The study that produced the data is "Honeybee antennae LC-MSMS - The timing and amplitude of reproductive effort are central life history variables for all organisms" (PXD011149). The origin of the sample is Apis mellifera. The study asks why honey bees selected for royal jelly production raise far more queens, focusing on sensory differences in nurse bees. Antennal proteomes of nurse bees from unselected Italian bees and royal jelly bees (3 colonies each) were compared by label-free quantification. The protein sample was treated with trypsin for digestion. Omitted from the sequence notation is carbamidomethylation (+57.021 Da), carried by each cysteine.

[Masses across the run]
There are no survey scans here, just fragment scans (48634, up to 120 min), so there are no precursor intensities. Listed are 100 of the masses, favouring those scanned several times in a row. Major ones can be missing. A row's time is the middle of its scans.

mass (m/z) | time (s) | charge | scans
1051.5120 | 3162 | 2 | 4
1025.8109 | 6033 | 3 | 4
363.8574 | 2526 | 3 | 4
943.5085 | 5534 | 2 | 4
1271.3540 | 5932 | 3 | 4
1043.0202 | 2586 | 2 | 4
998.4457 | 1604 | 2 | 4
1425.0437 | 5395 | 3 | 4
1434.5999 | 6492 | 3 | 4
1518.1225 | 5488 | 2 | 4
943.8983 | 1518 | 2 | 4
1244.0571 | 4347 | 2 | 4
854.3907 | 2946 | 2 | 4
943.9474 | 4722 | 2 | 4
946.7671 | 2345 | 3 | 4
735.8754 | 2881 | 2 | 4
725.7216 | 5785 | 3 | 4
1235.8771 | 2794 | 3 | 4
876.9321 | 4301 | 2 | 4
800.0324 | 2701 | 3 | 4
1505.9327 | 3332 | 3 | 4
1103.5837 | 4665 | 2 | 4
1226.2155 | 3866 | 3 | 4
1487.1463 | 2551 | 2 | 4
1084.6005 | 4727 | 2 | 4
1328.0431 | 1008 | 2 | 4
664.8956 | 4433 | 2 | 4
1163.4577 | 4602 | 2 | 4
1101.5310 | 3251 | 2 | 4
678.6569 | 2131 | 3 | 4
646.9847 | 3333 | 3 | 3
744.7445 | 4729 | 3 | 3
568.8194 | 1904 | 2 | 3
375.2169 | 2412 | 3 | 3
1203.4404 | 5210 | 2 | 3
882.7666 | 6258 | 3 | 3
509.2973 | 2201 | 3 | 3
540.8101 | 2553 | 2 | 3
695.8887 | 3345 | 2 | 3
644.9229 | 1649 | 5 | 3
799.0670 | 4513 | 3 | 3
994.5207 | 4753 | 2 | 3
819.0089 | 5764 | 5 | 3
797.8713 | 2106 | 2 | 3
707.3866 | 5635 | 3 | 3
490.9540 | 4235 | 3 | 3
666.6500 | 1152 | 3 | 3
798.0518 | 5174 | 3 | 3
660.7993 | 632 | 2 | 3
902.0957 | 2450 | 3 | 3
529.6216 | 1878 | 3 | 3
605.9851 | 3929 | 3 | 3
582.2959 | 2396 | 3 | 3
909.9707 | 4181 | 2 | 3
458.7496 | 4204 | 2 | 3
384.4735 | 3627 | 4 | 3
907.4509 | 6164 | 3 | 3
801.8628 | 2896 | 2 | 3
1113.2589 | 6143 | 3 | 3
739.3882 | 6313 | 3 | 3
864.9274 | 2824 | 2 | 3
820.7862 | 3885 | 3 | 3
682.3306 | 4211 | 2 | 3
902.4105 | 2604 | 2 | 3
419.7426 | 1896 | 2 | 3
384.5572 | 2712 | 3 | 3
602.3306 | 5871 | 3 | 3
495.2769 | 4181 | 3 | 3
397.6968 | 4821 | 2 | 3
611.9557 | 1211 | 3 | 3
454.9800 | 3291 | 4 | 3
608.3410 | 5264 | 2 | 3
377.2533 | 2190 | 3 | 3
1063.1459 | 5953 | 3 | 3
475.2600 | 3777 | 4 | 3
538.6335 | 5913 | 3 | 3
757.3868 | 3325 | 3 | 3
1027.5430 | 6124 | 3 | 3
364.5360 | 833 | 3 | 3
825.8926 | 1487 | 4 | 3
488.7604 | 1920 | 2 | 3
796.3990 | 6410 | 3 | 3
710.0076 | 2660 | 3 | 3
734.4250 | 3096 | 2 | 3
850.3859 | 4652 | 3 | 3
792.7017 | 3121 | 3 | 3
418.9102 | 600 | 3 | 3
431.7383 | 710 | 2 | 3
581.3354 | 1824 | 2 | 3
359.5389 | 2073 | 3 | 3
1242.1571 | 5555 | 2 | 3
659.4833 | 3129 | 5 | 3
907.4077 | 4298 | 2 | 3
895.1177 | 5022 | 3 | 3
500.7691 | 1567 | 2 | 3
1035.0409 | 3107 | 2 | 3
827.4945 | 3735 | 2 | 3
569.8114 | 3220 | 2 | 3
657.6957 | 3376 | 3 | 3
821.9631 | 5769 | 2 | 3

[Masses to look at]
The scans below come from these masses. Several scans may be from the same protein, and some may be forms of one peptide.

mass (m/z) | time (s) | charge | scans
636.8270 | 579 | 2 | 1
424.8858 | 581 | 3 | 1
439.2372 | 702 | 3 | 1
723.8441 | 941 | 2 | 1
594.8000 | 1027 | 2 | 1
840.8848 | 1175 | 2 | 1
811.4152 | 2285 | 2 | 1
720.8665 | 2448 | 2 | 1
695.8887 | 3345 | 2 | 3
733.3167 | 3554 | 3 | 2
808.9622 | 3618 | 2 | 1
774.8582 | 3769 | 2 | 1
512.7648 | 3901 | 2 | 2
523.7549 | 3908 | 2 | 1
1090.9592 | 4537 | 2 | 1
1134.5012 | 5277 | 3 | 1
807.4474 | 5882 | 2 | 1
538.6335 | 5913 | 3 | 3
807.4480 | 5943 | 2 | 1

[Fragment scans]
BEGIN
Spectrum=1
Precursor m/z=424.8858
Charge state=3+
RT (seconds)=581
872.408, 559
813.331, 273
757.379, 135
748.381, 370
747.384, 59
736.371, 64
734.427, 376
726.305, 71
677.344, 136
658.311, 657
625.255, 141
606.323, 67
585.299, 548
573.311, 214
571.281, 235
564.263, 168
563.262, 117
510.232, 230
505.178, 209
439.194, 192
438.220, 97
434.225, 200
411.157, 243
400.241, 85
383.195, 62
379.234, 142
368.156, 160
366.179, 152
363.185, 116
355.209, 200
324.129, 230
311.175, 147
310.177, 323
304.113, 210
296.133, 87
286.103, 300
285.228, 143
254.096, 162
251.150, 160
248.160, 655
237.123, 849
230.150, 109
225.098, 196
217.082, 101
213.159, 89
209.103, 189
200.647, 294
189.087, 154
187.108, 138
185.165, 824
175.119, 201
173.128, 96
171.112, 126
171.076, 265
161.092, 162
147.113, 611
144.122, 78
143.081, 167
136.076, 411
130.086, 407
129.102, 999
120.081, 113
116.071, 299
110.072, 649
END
First choice: VISTDVSHADTK
Confidence: high
Runners-up: n/a
What each peak is: 110.07 [Imm-H], 116.07 [y2-NH3++], 129.10 [y1-H2O+], 130.09 [y1-NH3+], 147.11 [y1+], 185.17 [a2+], 209.10 [y4-NH3++], 213.16 [b2+], 230.15 [y2-H2O+], 248.16 [y2+], 286.10 [int. STD-H2O], 296.13 [int. SHA], 304.11 [int. STD], 324.13 [int. HAD], 363.19 [y3+], 434.23 [y4+], 439.19 [int. DVSH], 571.28 [y5+], 658.31 [y6+], 757.38 [y7+], 872.41 [y8+]

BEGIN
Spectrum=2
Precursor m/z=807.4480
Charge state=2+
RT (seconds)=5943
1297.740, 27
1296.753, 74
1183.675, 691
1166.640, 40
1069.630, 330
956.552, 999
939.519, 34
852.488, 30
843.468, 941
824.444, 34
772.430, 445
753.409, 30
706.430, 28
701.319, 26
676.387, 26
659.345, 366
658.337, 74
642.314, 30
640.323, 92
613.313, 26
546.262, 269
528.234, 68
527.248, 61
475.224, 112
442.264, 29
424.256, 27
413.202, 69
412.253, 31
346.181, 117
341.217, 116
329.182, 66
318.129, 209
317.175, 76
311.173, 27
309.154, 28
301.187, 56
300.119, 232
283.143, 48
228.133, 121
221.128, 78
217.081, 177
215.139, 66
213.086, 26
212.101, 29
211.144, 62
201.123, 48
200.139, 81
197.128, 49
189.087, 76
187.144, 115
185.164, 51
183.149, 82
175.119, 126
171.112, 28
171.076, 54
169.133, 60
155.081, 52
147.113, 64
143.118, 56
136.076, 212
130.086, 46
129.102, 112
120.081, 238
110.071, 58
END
First choice: SETINLLALLAENGR
Confidence: high
Runners-up: n/a
What each peak is: 175.12 [y1+], 187.14 [int. TI-CO], 189.09 [a2+], 197.13 [int. TI-H2O], 200.14 [int. IN-CO], 215.14 [int. TI], 217.08 [b2+], 228.13 [int. IN], 300.12 [b3-H2O+], 311.17 [int. TIN-H2O], 318.13 [b3+], 329.18 [int. TIN], 341.22 [int. INL], 346.18 [y3+], 412.25 [int. NLLA], 413.20 [b4-H2O+], 442.26 [int. TINL], 475.22 [y4+], 527.25 [b5-H2O+], 528.23 [b5-NH3+], 546.26 [y5+], 640.32 [b6-H2O+], 642.31 [y6-NH3+], 658.34 [b6+], 659.35 [y6+], 753.41 [b7-H2O+], 772.43 [y7+], 824.44 [b8-H2O+], 843.47 [y8+], 939.52 [y9-NH3+], 956.55 [y9+], 1069.63 [y10+], 1166.64 [y11-NH3+], 1183.68 [y11+], 1296.75 [y12+]

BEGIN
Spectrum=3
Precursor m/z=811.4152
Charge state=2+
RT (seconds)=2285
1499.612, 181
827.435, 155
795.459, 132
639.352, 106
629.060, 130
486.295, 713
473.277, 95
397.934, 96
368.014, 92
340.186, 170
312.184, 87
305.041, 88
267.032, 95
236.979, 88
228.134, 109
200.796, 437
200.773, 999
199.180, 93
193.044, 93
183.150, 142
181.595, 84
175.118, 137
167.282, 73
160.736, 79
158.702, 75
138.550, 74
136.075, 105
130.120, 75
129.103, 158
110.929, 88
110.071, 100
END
First choice: no reliable match

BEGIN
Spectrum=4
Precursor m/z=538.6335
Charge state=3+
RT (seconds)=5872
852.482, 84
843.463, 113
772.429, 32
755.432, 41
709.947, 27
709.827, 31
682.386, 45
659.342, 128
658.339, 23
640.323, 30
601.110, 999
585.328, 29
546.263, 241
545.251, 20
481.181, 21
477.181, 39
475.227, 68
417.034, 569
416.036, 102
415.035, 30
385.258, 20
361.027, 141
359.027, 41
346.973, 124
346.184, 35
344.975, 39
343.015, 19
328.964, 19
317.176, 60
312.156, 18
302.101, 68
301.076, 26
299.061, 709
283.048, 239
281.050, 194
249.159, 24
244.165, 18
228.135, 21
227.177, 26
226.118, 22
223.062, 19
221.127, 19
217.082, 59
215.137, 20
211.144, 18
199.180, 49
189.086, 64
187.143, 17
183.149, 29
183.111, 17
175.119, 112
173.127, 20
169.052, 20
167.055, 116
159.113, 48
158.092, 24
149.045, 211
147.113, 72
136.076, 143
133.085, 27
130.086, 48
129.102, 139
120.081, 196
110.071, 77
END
Same neutral mass as scan 2, at another charge. Recurring here: scan 2's b6+, y1+, y3+, y4+, y5+, y6+, y7+ and y8+.
First choice: SETINLLALLAENGR
Confidence: high
Runners-up: n/a
What each peak is: 158.09 [y1-NH3+], 175.12 [y1+], 189.09 [a2+], 217.08 [b2+], 346.18 [y3+], 475.23 [y4+], 545.25 [b5+], 546.26 [y5+], 640.32 [b6-H2O+], 658.34 [b6+], 659.34 [y6+], 772.43 [y7+], 843.46 [y8+]

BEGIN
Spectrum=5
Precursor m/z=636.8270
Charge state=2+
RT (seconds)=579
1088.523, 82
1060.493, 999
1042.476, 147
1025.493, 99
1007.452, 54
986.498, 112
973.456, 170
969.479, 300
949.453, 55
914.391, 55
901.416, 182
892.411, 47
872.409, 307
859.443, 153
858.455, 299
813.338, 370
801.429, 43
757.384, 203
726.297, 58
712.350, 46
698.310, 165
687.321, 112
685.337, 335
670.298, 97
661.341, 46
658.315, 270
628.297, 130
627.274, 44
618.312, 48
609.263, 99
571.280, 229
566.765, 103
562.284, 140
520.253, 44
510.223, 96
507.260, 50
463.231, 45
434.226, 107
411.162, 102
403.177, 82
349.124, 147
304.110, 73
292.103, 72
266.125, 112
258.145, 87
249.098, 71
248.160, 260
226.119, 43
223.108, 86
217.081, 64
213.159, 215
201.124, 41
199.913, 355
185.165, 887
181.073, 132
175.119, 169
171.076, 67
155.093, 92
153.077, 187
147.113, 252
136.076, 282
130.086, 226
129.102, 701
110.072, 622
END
The same neutral mass as scan 1, in a different charge state and at about the same time. The peaks in common include that scan's b2+, y1+, y2+, y4+, y5+, y6+, y7+ and y8+.
First choice: VISTDVSHADTK
Confidence: high
Runners-up: n/a
What each peak is: 110.07 [Imm-H], 129.10 [y1-H2O+], 130.09 [y1-NH3+], 147.11 [y1+], 185.17 [a2+], 201.12 [int. IS], 213.16 [b2+], 217.08 [int. TD], 248.16 [y2+], 411.16 [int. SHAD], 434.23 [y4+], 571.28 [y5+], 658.32 [y6+], 757.38 [y7+], 872.41 [y8+], 973.46 [y9+], 1025.49 [b10+], 1042.48 [y10-H2O+], 1060.49 [y10+]

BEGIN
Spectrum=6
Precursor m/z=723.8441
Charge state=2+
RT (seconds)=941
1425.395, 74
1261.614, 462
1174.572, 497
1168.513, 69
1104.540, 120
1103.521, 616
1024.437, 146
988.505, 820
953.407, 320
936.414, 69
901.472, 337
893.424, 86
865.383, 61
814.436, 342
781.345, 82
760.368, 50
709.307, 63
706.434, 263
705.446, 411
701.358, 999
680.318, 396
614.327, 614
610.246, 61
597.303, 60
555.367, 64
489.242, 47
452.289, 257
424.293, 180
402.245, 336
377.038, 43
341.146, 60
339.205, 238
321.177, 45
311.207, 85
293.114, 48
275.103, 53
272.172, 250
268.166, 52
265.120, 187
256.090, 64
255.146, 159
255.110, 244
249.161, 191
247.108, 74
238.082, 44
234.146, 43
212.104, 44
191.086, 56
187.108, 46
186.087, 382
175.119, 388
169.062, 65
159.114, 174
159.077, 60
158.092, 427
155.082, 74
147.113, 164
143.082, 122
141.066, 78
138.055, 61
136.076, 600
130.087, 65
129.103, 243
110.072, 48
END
First choice: NASADSSLSPDQVR
Confidence: high
Runners-up: n/a
What each peak is: 141.07 [int. AS-H2O], 158.09 [a2+], 159.08 [int. AS], 169.06 [b2-NH3+], 175.12 [y1+], 186.09 [b2+], 255.11 [b3-H2O+], 256.09 [b3-NH3+], 341.15 [int. PDQ], 402.25 [y3+], 597.30 [y5-NH3+], 614.33 [y5+], 701.36 [y6+], 814.44 [y7+], 901.47 [y8+], 988.51 [y9+], 1103.52 [y10+], 1174.57 [y11+], 1261.61 [y12+]

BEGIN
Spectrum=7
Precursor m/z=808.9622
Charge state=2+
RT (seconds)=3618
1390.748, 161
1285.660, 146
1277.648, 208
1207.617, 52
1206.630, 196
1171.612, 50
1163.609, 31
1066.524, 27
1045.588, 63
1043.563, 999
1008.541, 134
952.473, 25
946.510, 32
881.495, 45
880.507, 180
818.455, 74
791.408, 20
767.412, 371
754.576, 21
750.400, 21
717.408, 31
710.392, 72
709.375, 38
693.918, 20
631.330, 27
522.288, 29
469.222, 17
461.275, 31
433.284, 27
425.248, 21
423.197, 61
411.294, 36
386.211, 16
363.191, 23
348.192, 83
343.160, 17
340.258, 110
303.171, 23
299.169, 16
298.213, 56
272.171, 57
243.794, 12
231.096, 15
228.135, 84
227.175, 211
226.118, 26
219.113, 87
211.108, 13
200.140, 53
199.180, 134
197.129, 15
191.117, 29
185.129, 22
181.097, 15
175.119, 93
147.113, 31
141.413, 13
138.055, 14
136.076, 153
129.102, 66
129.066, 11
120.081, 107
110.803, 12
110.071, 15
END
First choice: IILAYPQTCAVLVR
Confidence: high
Runners-up: n/a
What each peak is: 136.08 [Imm-Y], 175.12 [y1+], 185.13 [int. LA], 199.18 [a2+], 226.12 [int. PQ], 227.18 [b2+], 298.21 [int. ILA], 340.26 [b3+], 348.19 [int. LAY], 411.29 [b4+], 461.28 [int. ILAY], 522.29 [y9++], 717.41 [y6+], 818.46 [y7+], 946.51 [y8+], 1043.56 [y9+], 1206.63 [y10+], 1277.65 [y11+], 1390.75 [y12+]
Likely also present: FAINYQLGPNLNPR [z=2] - 219.11 [b2+], 272.17 [y2+], 386.21 [y3+], 710.39 [y6+], 767.41 [y7+], 1285.66 [y11+]

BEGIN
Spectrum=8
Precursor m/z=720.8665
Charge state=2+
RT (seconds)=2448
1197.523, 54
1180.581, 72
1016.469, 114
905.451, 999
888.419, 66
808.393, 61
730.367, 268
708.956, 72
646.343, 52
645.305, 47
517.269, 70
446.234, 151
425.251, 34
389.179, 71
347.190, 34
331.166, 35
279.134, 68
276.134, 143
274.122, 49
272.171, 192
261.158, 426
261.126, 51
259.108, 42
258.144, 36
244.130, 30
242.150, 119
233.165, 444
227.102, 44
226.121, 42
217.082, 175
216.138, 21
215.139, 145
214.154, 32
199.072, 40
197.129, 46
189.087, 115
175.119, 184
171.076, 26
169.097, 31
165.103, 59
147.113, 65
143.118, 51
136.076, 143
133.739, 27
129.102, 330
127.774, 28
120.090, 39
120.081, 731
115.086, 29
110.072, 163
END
First choice: LFFQPYQAGQNK
Confidence: high
Runners-up: n/a
What each peak is: 120.08 [Imm-F], 129.10 [y1-H2O+], 136.08 [Imm-Y], 147.11 [y1+], 233.17 [a2+], 244.13 [y2-NH3+], 261.16 [b2+], 276.13 [int. FQ], 389.18 [int. QPY], 446.23 [y4+], 517.27 [y5+], 808.39 [y7+], 888.42 [y8-NH3+], 905.45 [y8+], 1016.47 [y9-NH3+], 1180.58 [b10+]

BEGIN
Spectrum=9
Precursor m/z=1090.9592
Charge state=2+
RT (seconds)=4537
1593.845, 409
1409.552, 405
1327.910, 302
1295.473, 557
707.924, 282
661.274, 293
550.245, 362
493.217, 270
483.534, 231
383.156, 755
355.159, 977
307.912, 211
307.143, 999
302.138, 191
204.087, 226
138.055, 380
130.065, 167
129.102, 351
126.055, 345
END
First choice: [Gln->pyro-Glu]-QGDVFDKLEDEDEQGWCK
Confidence: fairly high
Runners-up: n/a
What each peak is: 129.10 [y1-H2O+], 307.14 [y2+], 355.16 [a4+], 383.16 [b4+], 493.22 [y3+], 550.25 [y4+], 661.27 [y5-NH3+], 1295.47 [y10+]

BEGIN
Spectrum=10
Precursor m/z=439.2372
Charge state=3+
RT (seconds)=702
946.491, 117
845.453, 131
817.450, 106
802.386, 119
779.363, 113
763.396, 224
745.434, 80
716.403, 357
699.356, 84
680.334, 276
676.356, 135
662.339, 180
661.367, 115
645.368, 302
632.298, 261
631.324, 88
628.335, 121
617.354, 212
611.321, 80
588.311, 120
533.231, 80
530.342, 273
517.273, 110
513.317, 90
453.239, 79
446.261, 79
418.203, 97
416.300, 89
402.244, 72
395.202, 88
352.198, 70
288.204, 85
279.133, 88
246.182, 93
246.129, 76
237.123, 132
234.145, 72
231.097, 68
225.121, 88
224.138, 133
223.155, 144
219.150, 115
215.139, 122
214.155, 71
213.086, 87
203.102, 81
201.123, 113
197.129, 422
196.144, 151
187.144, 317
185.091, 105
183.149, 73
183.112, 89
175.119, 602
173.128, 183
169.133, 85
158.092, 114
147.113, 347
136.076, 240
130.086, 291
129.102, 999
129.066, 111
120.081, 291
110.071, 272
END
First choice: QLQTEADNLRK
Confidence: high
Runners-up: n/a
What each peak is: 129.10 [y1-H2O+], 130.09 [y1-NH3+], 147.11 [y1+], 214.16 [a2+], 224.14 [b2-H2O+], 225.12 [b2-NH3+], 352.20 [b3-H2O+], 416.30 [y3+], 453.24 [b4-H2O+], 513.32 [y4-NH3+], 530.34 [y4+], 628.34 [y5-NH3+], 645.37 [y5+], 716.40 [y6+], 845.45 [y7+], 946.49 [y8+]

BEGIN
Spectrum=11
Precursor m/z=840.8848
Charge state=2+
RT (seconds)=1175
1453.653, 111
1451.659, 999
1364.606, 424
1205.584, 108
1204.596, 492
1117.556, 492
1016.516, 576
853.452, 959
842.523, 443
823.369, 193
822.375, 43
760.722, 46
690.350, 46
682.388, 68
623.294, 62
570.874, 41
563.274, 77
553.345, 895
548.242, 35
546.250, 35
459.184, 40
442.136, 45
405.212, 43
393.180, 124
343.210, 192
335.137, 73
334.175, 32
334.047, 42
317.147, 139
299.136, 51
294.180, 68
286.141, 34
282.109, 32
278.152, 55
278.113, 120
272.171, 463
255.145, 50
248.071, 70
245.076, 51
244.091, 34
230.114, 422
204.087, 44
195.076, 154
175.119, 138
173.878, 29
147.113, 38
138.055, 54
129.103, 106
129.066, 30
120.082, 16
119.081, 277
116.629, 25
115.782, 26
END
First choice: TQSCSTYGNEPLAPR
Confidence: high
Runners-up: n/a
What each peak is: 175.12 [y1+], 230.11 [b2+], 244.09 [int. NE], 248.07 [int. SC], 255.15 [y2-NH3+], 272.17 [y2+], 299.14 [b3-H2O+], 317.15 [b3+], 335.14 [int. YGN], 343.21 [y3+], 553.35 [y5+], 682.39 [y6+], 853.45 [y8+], 1016.52 [y9+], 1117.56 [y10+], 1204.60 [y11+], 1451.66 [y13+]

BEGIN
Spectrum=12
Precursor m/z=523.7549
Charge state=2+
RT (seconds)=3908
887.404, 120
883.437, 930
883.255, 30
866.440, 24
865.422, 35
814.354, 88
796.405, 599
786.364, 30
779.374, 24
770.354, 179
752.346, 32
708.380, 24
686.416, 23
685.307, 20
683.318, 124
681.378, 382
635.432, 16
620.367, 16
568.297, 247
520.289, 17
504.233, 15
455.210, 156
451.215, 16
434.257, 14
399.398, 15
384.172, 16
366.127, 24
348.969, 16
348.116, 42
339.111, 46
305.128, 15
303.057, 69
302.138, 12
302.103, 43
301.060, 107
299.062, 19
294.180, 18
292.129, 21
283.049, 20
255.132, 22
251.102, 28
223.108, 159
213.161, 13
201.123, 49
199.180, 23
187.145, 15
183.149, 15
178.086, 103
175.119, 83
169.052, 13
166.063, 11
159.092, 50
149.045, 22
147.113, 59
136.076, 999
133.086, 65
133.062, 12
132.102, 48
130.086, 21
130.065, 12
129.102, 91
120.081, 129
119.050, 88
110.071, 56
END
First choice: YSDIIAETL and a sodium ion in place of a proton (+21.982 Da), position not fixed by the fragments
Confidence: fairly high
Runners-up: n/a
What each peak is: 132.10 [y1+], 136.08 [Imm-Y], 223.11 [a2+], 251.10 [b2+], 348.12 [b3-H2O+], 366.13 [b3+], 384.17 [y3+], 455.21 [y4+], 568.30 [y5+], 681.38 [y6+], 786.36 [a7+], 796.41 [y7+], 814.35 [b7+], 865.42 [y8-H2O+], 883.44 [y8+]

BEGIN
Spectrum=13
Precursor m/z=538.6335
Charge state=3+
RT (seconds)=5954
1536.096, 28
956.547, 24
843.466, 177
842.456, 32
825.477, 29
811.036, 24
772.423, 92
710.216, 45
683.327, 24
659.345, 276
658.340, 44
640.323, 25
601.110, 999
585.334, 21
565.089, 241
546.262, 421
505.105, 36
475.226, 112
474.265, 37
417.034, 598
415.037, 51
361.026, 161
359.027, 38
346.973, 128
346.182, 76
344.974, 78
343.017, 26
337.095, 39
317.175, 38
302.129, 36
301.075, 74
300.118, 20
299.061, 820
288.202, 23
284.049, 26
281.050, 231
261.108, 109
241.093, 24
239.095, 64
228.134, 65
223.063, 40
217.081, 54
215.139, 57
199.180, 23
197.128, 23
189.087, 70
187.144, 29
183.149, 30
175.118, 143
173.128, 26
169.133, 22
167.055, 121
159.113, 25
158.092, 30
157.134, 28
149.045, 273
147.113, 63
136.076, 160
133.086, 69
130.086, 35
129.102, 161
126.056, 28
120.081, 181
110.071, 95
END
Same precursor as scan 4. The peaks in common include that scan's b6+, y1+, y3+, y4+, y5+, y6+, y7+ and y8+.
First choice: SETINLLALLAENGR
Confidence: high
Runners-up: n/a
What each peak is: 158.09 [y1-NH3+], 175.12 [y1+], 189.09 [a2+], 217.08 [b2+], 300.12 [b3-H2O+], 346.18 [y3+], 475.23 [y4+], 546.26 [y5+], 640.32 [b6-H2O+], 658.34 [b6+], 659.35 [y6+], 772.42 [y7+], 842.46 [b8+], 843.47 [y8+], 956.55 [y9+]

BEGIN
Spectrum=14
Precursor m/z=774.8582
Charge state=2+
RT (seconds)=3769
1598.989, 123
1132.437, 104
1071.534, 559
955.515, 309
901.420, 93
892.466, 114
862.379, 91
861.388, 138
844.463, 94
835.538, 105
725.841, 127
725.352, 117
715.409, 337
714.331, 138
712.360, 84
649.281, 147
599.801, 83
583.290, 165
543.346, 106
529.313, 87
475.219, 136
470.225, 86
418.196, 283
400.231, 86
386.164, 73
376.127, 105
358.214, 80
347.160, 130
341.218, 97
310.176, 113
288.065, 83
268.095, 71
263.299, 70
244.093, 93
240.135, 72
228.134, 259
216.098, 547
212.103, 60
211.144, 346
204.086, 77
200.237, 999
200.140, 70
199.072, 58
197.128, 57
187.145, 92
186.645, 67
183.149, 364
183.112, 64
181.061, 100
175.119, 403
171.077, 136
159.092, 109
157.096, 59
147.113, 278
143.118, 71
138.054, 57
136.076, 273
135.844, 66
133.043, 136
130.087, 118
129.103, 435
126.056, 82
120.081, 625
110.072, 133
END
First choice: SQCTPLFMCIYK at M+1
Confidence: high
Runners-up: n/a
What each peak is: 120.08 [Imm-F], 129.10 [y1-H2O+], 130.09 [y1-NH3+], 133.04 [Imm-C(cam)], 136.08 [Imm-Y], 147.11 [y1+], 199.07 [b2-NH3+], 216.10 [b2+], 310.18 [y2+], 358.21 [int. PLF], 376.13 [b3+], 583.29 [y4+], 649.28 [int. PLFMC], 714.33 [y5+], 1071.53 [y8+]

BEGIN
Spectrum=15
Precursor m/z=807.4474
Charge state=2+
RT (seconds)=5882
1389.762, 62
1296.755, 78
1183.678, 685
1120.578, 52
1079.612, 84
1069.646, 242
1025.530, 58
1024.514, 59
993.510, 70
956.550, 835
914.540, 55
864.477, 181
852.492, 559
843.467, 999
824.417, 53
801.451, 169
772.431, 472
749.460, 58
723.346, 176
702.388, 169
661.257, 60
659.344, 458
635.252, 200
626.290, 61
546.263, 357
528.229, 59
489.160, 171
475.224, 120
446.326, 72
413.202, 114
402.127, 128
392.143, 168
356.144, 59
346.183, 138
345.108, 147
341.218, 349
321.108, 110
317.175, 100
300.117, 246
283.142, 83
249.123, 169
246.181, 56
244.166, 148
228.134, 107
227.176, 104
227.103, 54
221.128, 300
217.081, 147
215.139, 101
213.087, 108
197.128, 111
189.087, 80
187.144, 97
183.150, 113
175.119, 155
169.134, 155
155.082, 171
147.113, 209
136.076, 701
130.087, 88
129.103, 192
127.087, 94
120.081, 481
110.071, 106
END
Same precursor as scan 2. The peaks in common include scan 2's y5+, y6+, y7+, y8+, y9+, y10+, y11+ and y12+.
First choice: SETINLLALLAENGR
Confidence: high
Runners-up: n/a
What each peak is: 175.12 [y1+], 187.14 [int. TI-CO], 189.09 [a2+], 197.13 [int. TI-H2O], 215.14 [int. TI], 217.08 [b2+], 227.18 [int. LL], 228.13 [int. IN], 300.12 [b3-H2O+], 341.22 [int. INL], 346.18 [y3+], 413.20 [b4-H2O+], 475.22 [y4+], 528.23 [b5-NH3+], 546.26 [y5+], 659.34 [y6+], 772.43 [y7+], 843.47 [y8+], 956.55 [y9+], 1069.65 [y10+], 1183.68 [y11+], 1296.76 [y12+]

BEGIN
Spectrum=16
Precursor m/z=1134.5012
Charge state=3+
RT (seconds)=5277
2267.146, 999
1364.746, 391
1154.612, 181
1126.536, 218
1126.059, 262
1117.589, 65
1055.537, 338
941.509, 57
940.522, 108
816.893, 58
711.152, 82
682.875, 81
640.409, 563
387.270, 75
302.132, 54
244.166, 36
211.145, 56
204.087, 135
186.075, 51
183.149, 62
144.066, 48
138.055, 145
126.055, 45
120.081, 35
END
First choice: QESNPFEEEEWDEDSGEPLVDNGEPGVLVR
Confidence: low
Runners-up: n/a
What each peak is: 120.08 [Imm-F], 183.15 [int. PL-CO], 211.15 [int. PL], 387.27 [y3+], 640.41 [y6+], 682.88 [y13++], 940.52 [y9+], 1055.54 [y10+], 1154.61 [y11+], 1364.75 [y13+]

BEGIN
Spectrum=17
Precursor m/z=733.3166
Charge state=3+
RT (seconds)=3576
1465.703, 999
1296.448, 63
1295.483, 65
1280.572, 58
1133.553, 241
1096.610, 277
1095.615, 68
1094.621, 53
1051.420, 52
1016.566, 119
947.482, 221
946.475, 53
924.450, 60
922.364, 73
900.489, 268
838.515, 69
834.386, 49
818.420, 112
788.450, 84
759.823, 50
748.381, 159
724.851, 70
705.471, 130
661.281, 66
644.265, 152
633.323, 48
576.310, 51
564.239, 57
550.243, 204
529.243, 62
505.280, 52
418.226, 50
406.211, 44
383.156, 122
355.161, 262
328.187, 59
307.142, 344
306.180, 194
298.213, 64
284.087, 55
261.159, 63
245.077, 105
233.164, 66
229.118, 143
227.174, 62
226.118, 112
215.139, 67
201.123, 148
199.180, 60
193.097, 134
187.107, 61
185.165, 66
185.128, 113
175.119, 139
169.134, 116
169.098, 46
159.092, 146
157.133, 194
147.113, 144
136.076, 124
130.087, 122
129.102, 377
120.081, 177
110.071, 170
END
Against scan 9, the neutral mass is about 17.02 Da heavier. The peaks in common include that scan's y2+, y4+ and y10+.
First choice: QGDVFDKLEDEDEQGWCK
Confidence: fairly high
Runners-up: n/a
What each peak is: 120.08 [Imm-F], 129.10 [y1-H2O+], 130.09 [y1-NH3+], 147.11 [y1+], 159.09 [Imm-W], 284.09 [b3-NH3+], 307.14 [y2+], 383.16 [b4-NH3+], 529.24 [b5-H2O+], 550.24 [y4+], 644.27 [b6-H2O+], 661.28 [y5-NH3+], 759.82 [y12-H2O++], 922.36 [y7+], 1051.42 [y8+], 1295.48 [y10+]

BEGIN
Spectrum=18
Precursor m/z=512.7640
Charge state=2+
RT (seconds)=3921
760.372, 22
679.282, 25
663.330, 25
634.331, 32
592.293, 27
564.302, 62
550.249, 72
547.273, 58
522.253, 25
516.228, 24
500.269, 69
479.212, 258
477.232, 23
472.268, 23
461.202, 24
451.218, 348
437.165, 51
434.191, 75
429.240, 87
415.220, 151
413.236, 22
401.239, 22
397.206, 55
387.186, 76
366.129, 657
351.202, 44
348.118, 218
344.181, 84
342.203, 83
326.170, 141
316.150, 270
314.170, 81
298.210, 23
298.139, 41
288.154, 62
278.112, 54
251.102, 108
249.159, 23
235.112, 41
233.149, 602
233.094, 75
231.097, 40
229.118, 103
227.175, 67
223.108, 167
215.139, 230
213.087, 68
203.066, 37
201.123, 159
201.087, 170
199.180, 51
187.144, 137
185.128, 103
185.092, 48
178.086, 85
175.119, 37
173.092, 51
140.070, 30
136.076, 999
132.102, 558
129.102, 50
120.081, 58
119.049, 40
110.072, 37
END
Relative to scan 12, this peptide measures about 21.98 Da lighter. The peaks in common include scan 12's b2+, b3+ and y1+.
First choice: YSDIIAETL
Confidence: high
Runners-up: n/a
What each peak is: 132.10 [y1+], 136.08 [Imm-Y], 173.09 [int. AE-CO], 185.13 [int. IA], 199.18 [int. II-CO], 201.09 [int. AE], 201.12 [int. DI-CO], 203.07 [int. SD], 213.09 [int. ET-H2O], 215.14 [y2-H2O+], 223.11 [a2+], 227.18 [int. II], 229.12 [int. DI], 231.10 [int. ET], 233.09 [b2-H2O+], 233.15 [y2+], 251.10 [b2+], 298.14 [int. SDI-H2O], 298.21 [int. IIA], 314.17 [int. IAE], 316.15 [int. SDI], 342.20 [int. DII], 344.18 [y3-H2O+], 348.12 [b3-H2O+], 366.13 [b3+], 413.24 [int. DIIA], 415.22 [y4-H2O+], 451.22 [a4+], 461.20 [b4-H2O+], 479.21 [b4+], 564.30 [a5+], 592.29 [b5+], 663.33 [b6+]

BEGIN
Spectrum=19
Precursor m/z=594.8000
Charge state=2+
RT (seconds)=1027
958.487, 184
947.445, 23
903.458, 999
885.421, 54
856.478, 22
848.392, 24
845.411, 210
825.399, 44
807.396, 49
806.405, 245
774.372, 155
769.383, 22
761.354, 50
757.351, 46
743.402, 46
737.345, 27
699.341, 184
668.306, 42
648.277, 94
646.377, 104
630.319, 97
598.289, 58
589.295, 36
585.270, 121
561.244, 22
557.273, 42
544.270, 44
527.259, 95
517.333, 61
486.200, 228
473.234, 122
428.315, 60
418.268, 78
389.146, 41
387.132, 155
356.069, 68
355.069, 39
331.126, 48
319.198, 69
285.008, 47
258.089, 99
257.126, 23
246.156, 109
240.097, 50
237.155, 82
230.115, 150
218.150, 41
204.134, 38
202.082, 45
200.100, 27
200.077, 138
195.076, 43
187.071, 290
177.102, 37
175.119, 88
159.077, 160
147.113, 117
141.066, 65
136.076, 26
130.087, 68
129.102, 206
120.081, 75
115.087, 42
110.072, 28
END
First choice: GEVPCEVVTAK
Confidence: high
Runners-up: n/a
What each peak is: 129.10 [y1-H2O+], 130.09 [y1-NH3+], 147.11 [y1+], 159.08 [a2+], 187.07 [b2+], 218.15 [y2+], 319.20 [y3+], 387.13 [int. PCE], 389.15 [int. CEV], 418.27 [y4+], 486.20 [int. EVPC], 517.33 [y5+], 585.27 [int. PCEVV], 646.38 [y6+], 806.41 [y7+], 903.46 [y8+]

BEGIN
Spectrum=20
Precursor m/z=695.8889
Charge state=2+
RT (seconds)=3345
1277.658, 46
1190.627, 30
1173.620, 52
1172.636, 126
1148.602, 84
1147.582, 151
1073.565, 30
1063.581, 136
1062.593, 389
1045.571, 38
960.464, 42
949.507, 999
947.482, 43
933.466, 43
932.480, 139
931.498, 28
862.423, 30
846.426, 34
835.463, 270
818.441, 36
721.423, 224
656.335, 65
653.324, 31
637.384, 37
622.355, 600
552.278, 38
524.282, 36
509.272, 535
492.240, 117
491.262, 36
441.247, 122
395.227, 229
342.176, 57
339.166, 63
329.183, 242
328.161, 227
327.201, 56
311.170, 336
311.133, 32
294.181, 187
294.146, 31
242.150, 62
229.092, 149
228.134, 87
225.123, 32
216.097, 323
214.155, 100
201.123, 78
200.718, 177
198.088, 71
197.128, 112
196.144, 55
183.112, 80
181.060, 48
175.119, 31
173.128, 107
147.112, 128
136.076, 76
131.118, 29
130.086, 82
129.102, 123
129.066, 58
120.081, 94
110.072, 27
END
First choice: LSQINNVINTFK
Confidence: high
Runners-up: n/a
What each peak is: 120.08 [Imm-F], 129.10 [y1-H2O+], 130.09 [y1-NH3+], 147.11 [y1+], 173.13 [a2+], 183.11 [b2-H2O+], 198.09 [int. SQ-H2O], 201.12 [b2+], 214.16 [int. QI-CO], 216.10 [int. SQ], 228.13 [int. IN], 229.09 [int. NN], 242.15 [int. QI], 294.18 [y2+], 311.17 [b3-H2O+], 327.20 [int. NVI], 328.16 [int. NNV], 329.18 [b3+], 342.18 [int. INN], 395.23 [y3+], 441.25 [int. INNV], 491.26 [y4-H2O+], 492.24 [y4-NH3+], 509.27 [y4+], 622.36 [y5+], 653.32 [b6-NH3+], 721.42 [y6+], 818.44 [y7-NH3+], 835.46 [y7+], 931.50 [y8-H2O+], 932.48 [y8-NH3+], 949.51 [y8+], 1045.57 [y9-NH3+], 1062.59 [y9+], 1172.64 [y10-H2O+], 1173.62 [y10-NH3+]

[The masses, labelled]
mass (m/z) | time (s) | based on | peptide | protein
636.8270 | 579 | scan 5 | VISTDVSHADTK | Protein kinase C and casein kinase substrate in neurons protein 2 isoform X5 (A0A7M7MSP8)
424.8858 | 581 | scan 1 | VISTDVSHADTK | Protein kinase C and casein kinase substrate in neurons protein 2 isoform X5 (A0A7M7MSP8)
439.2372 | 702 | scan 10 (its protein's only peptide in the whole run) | QLQTEADNLRK | Leucine-rich repeat-containing protein 47 (A0A7M7R8B1) (rests on one peptide)
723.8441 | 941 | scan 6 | NASADSSLSPDQVR | Protein kinase C and casein kinase substrate in neurons protein 2 isoform X5 (A0A7M7MSP8)
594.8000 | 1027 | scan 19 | GEVPCEVVTAK | Oligomycin sensitivity conferral protein (A0A7M7R5W9)
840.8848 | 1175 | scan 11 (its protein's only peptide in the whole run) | TQSCSTYGNEPLAPR | Oxidation resistance protein 1 (A0A7M7IFT7) (rests on one peptide)
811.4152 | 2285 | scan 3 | unassigned | -
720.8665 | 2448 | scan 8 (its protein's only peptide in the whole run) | LFFQPYQAGQNK | Ubiquitin-like modifier-activating enzyme 5 (A0A7M7GZ27) (rests on one peptide)
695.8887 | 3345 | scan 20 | LSQINNVINTFK | Oligomycin sensitivity conferral protein (A0A7M7R5W9)
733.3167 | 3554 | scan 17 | QGDVFDKLEDEDEQGWCK | Protein kinase C and casein kinase substrate in neurons protein 2 isoform X5 (A0A7M7MSP8)
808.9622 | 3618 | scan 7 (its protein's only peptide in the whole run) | IILAYPQTCAVLVR | Probable methylthioribulose-1-phosphate dehydratase (A0A7M7R8V7) (rests on one peptide)
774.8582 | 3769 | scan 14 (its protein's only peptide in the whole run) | SQCTPLFMCIYK at M+1 | Probable methylthioribulose-1-phosphate dehydratase (A0A7M7R8V7) (rests on one peptide)
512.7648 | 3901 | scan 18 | YSDIIAETL | Oligomycin sensitivity conferral protein (A0A7M7R5W9)
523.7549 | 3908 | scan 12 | YSDIIAETL with a sodium ion in place of a proton (+21.982 Da); the site is not settled | Oligomycin sensitivity conferral protein (A0A7M7R5W9)
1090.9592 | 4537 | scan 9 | [Gln->pyro-Glu]-QGDVFDKLEDEDEQGWCK | Protein kinase C and casein kinase substrate in neurons protein 2 isoform X5 (A0A7M7MSP8)
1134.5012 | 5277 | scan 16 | QESNPFEEEEWDEDSGEPLVDNGEPGVLVR (uncertain) | Protein kinase C and casein kinase substrate in neurons protein 2 isoform X5 (A0A7M7MSP8), if the peptide is right
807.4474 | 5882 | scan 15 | SETINLLALLAENGR | Oligomycin sensitivity conferral protein (A0A7M7R5W9)
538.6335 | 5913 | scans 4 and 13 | SETINLLALLAENGR | Oligomycin sensitivity conferral protein (A0A7M7R5W9)
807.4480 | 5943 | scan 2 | SETINLLALLAENGR | Oligomycin sensitivity conferral protein (A0A7M7R5W9)

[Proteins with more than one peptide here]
- Scans 1, 5, 6, 9 and 17: 3 peptides of Protein kinase C and casein kinase substrate in neurons protein 2 isoform X5 (LOC409748, A0A7M7MSP8). These scans cover residues 173-186, 354-365 and 446-463 of its 483 residues. Scan 16 may belong here too.
- Scans 2, 4, 12, 13, 15, 18, 19 and 20: 4 peptides of Oligomycin sensitivity conferral protein (409236, A0A7M7R5W9). These scans cover residues 97-123, 131-141 and 199-207 of its 207 residues.
- Scans 7 and 14: 2 peptides of Probable methylthioribulose-1-phosphate dehydratase (LOC552014, A0A7M7R8V7). These scans cover residues 84-95 and 169-182 of its 225 residues.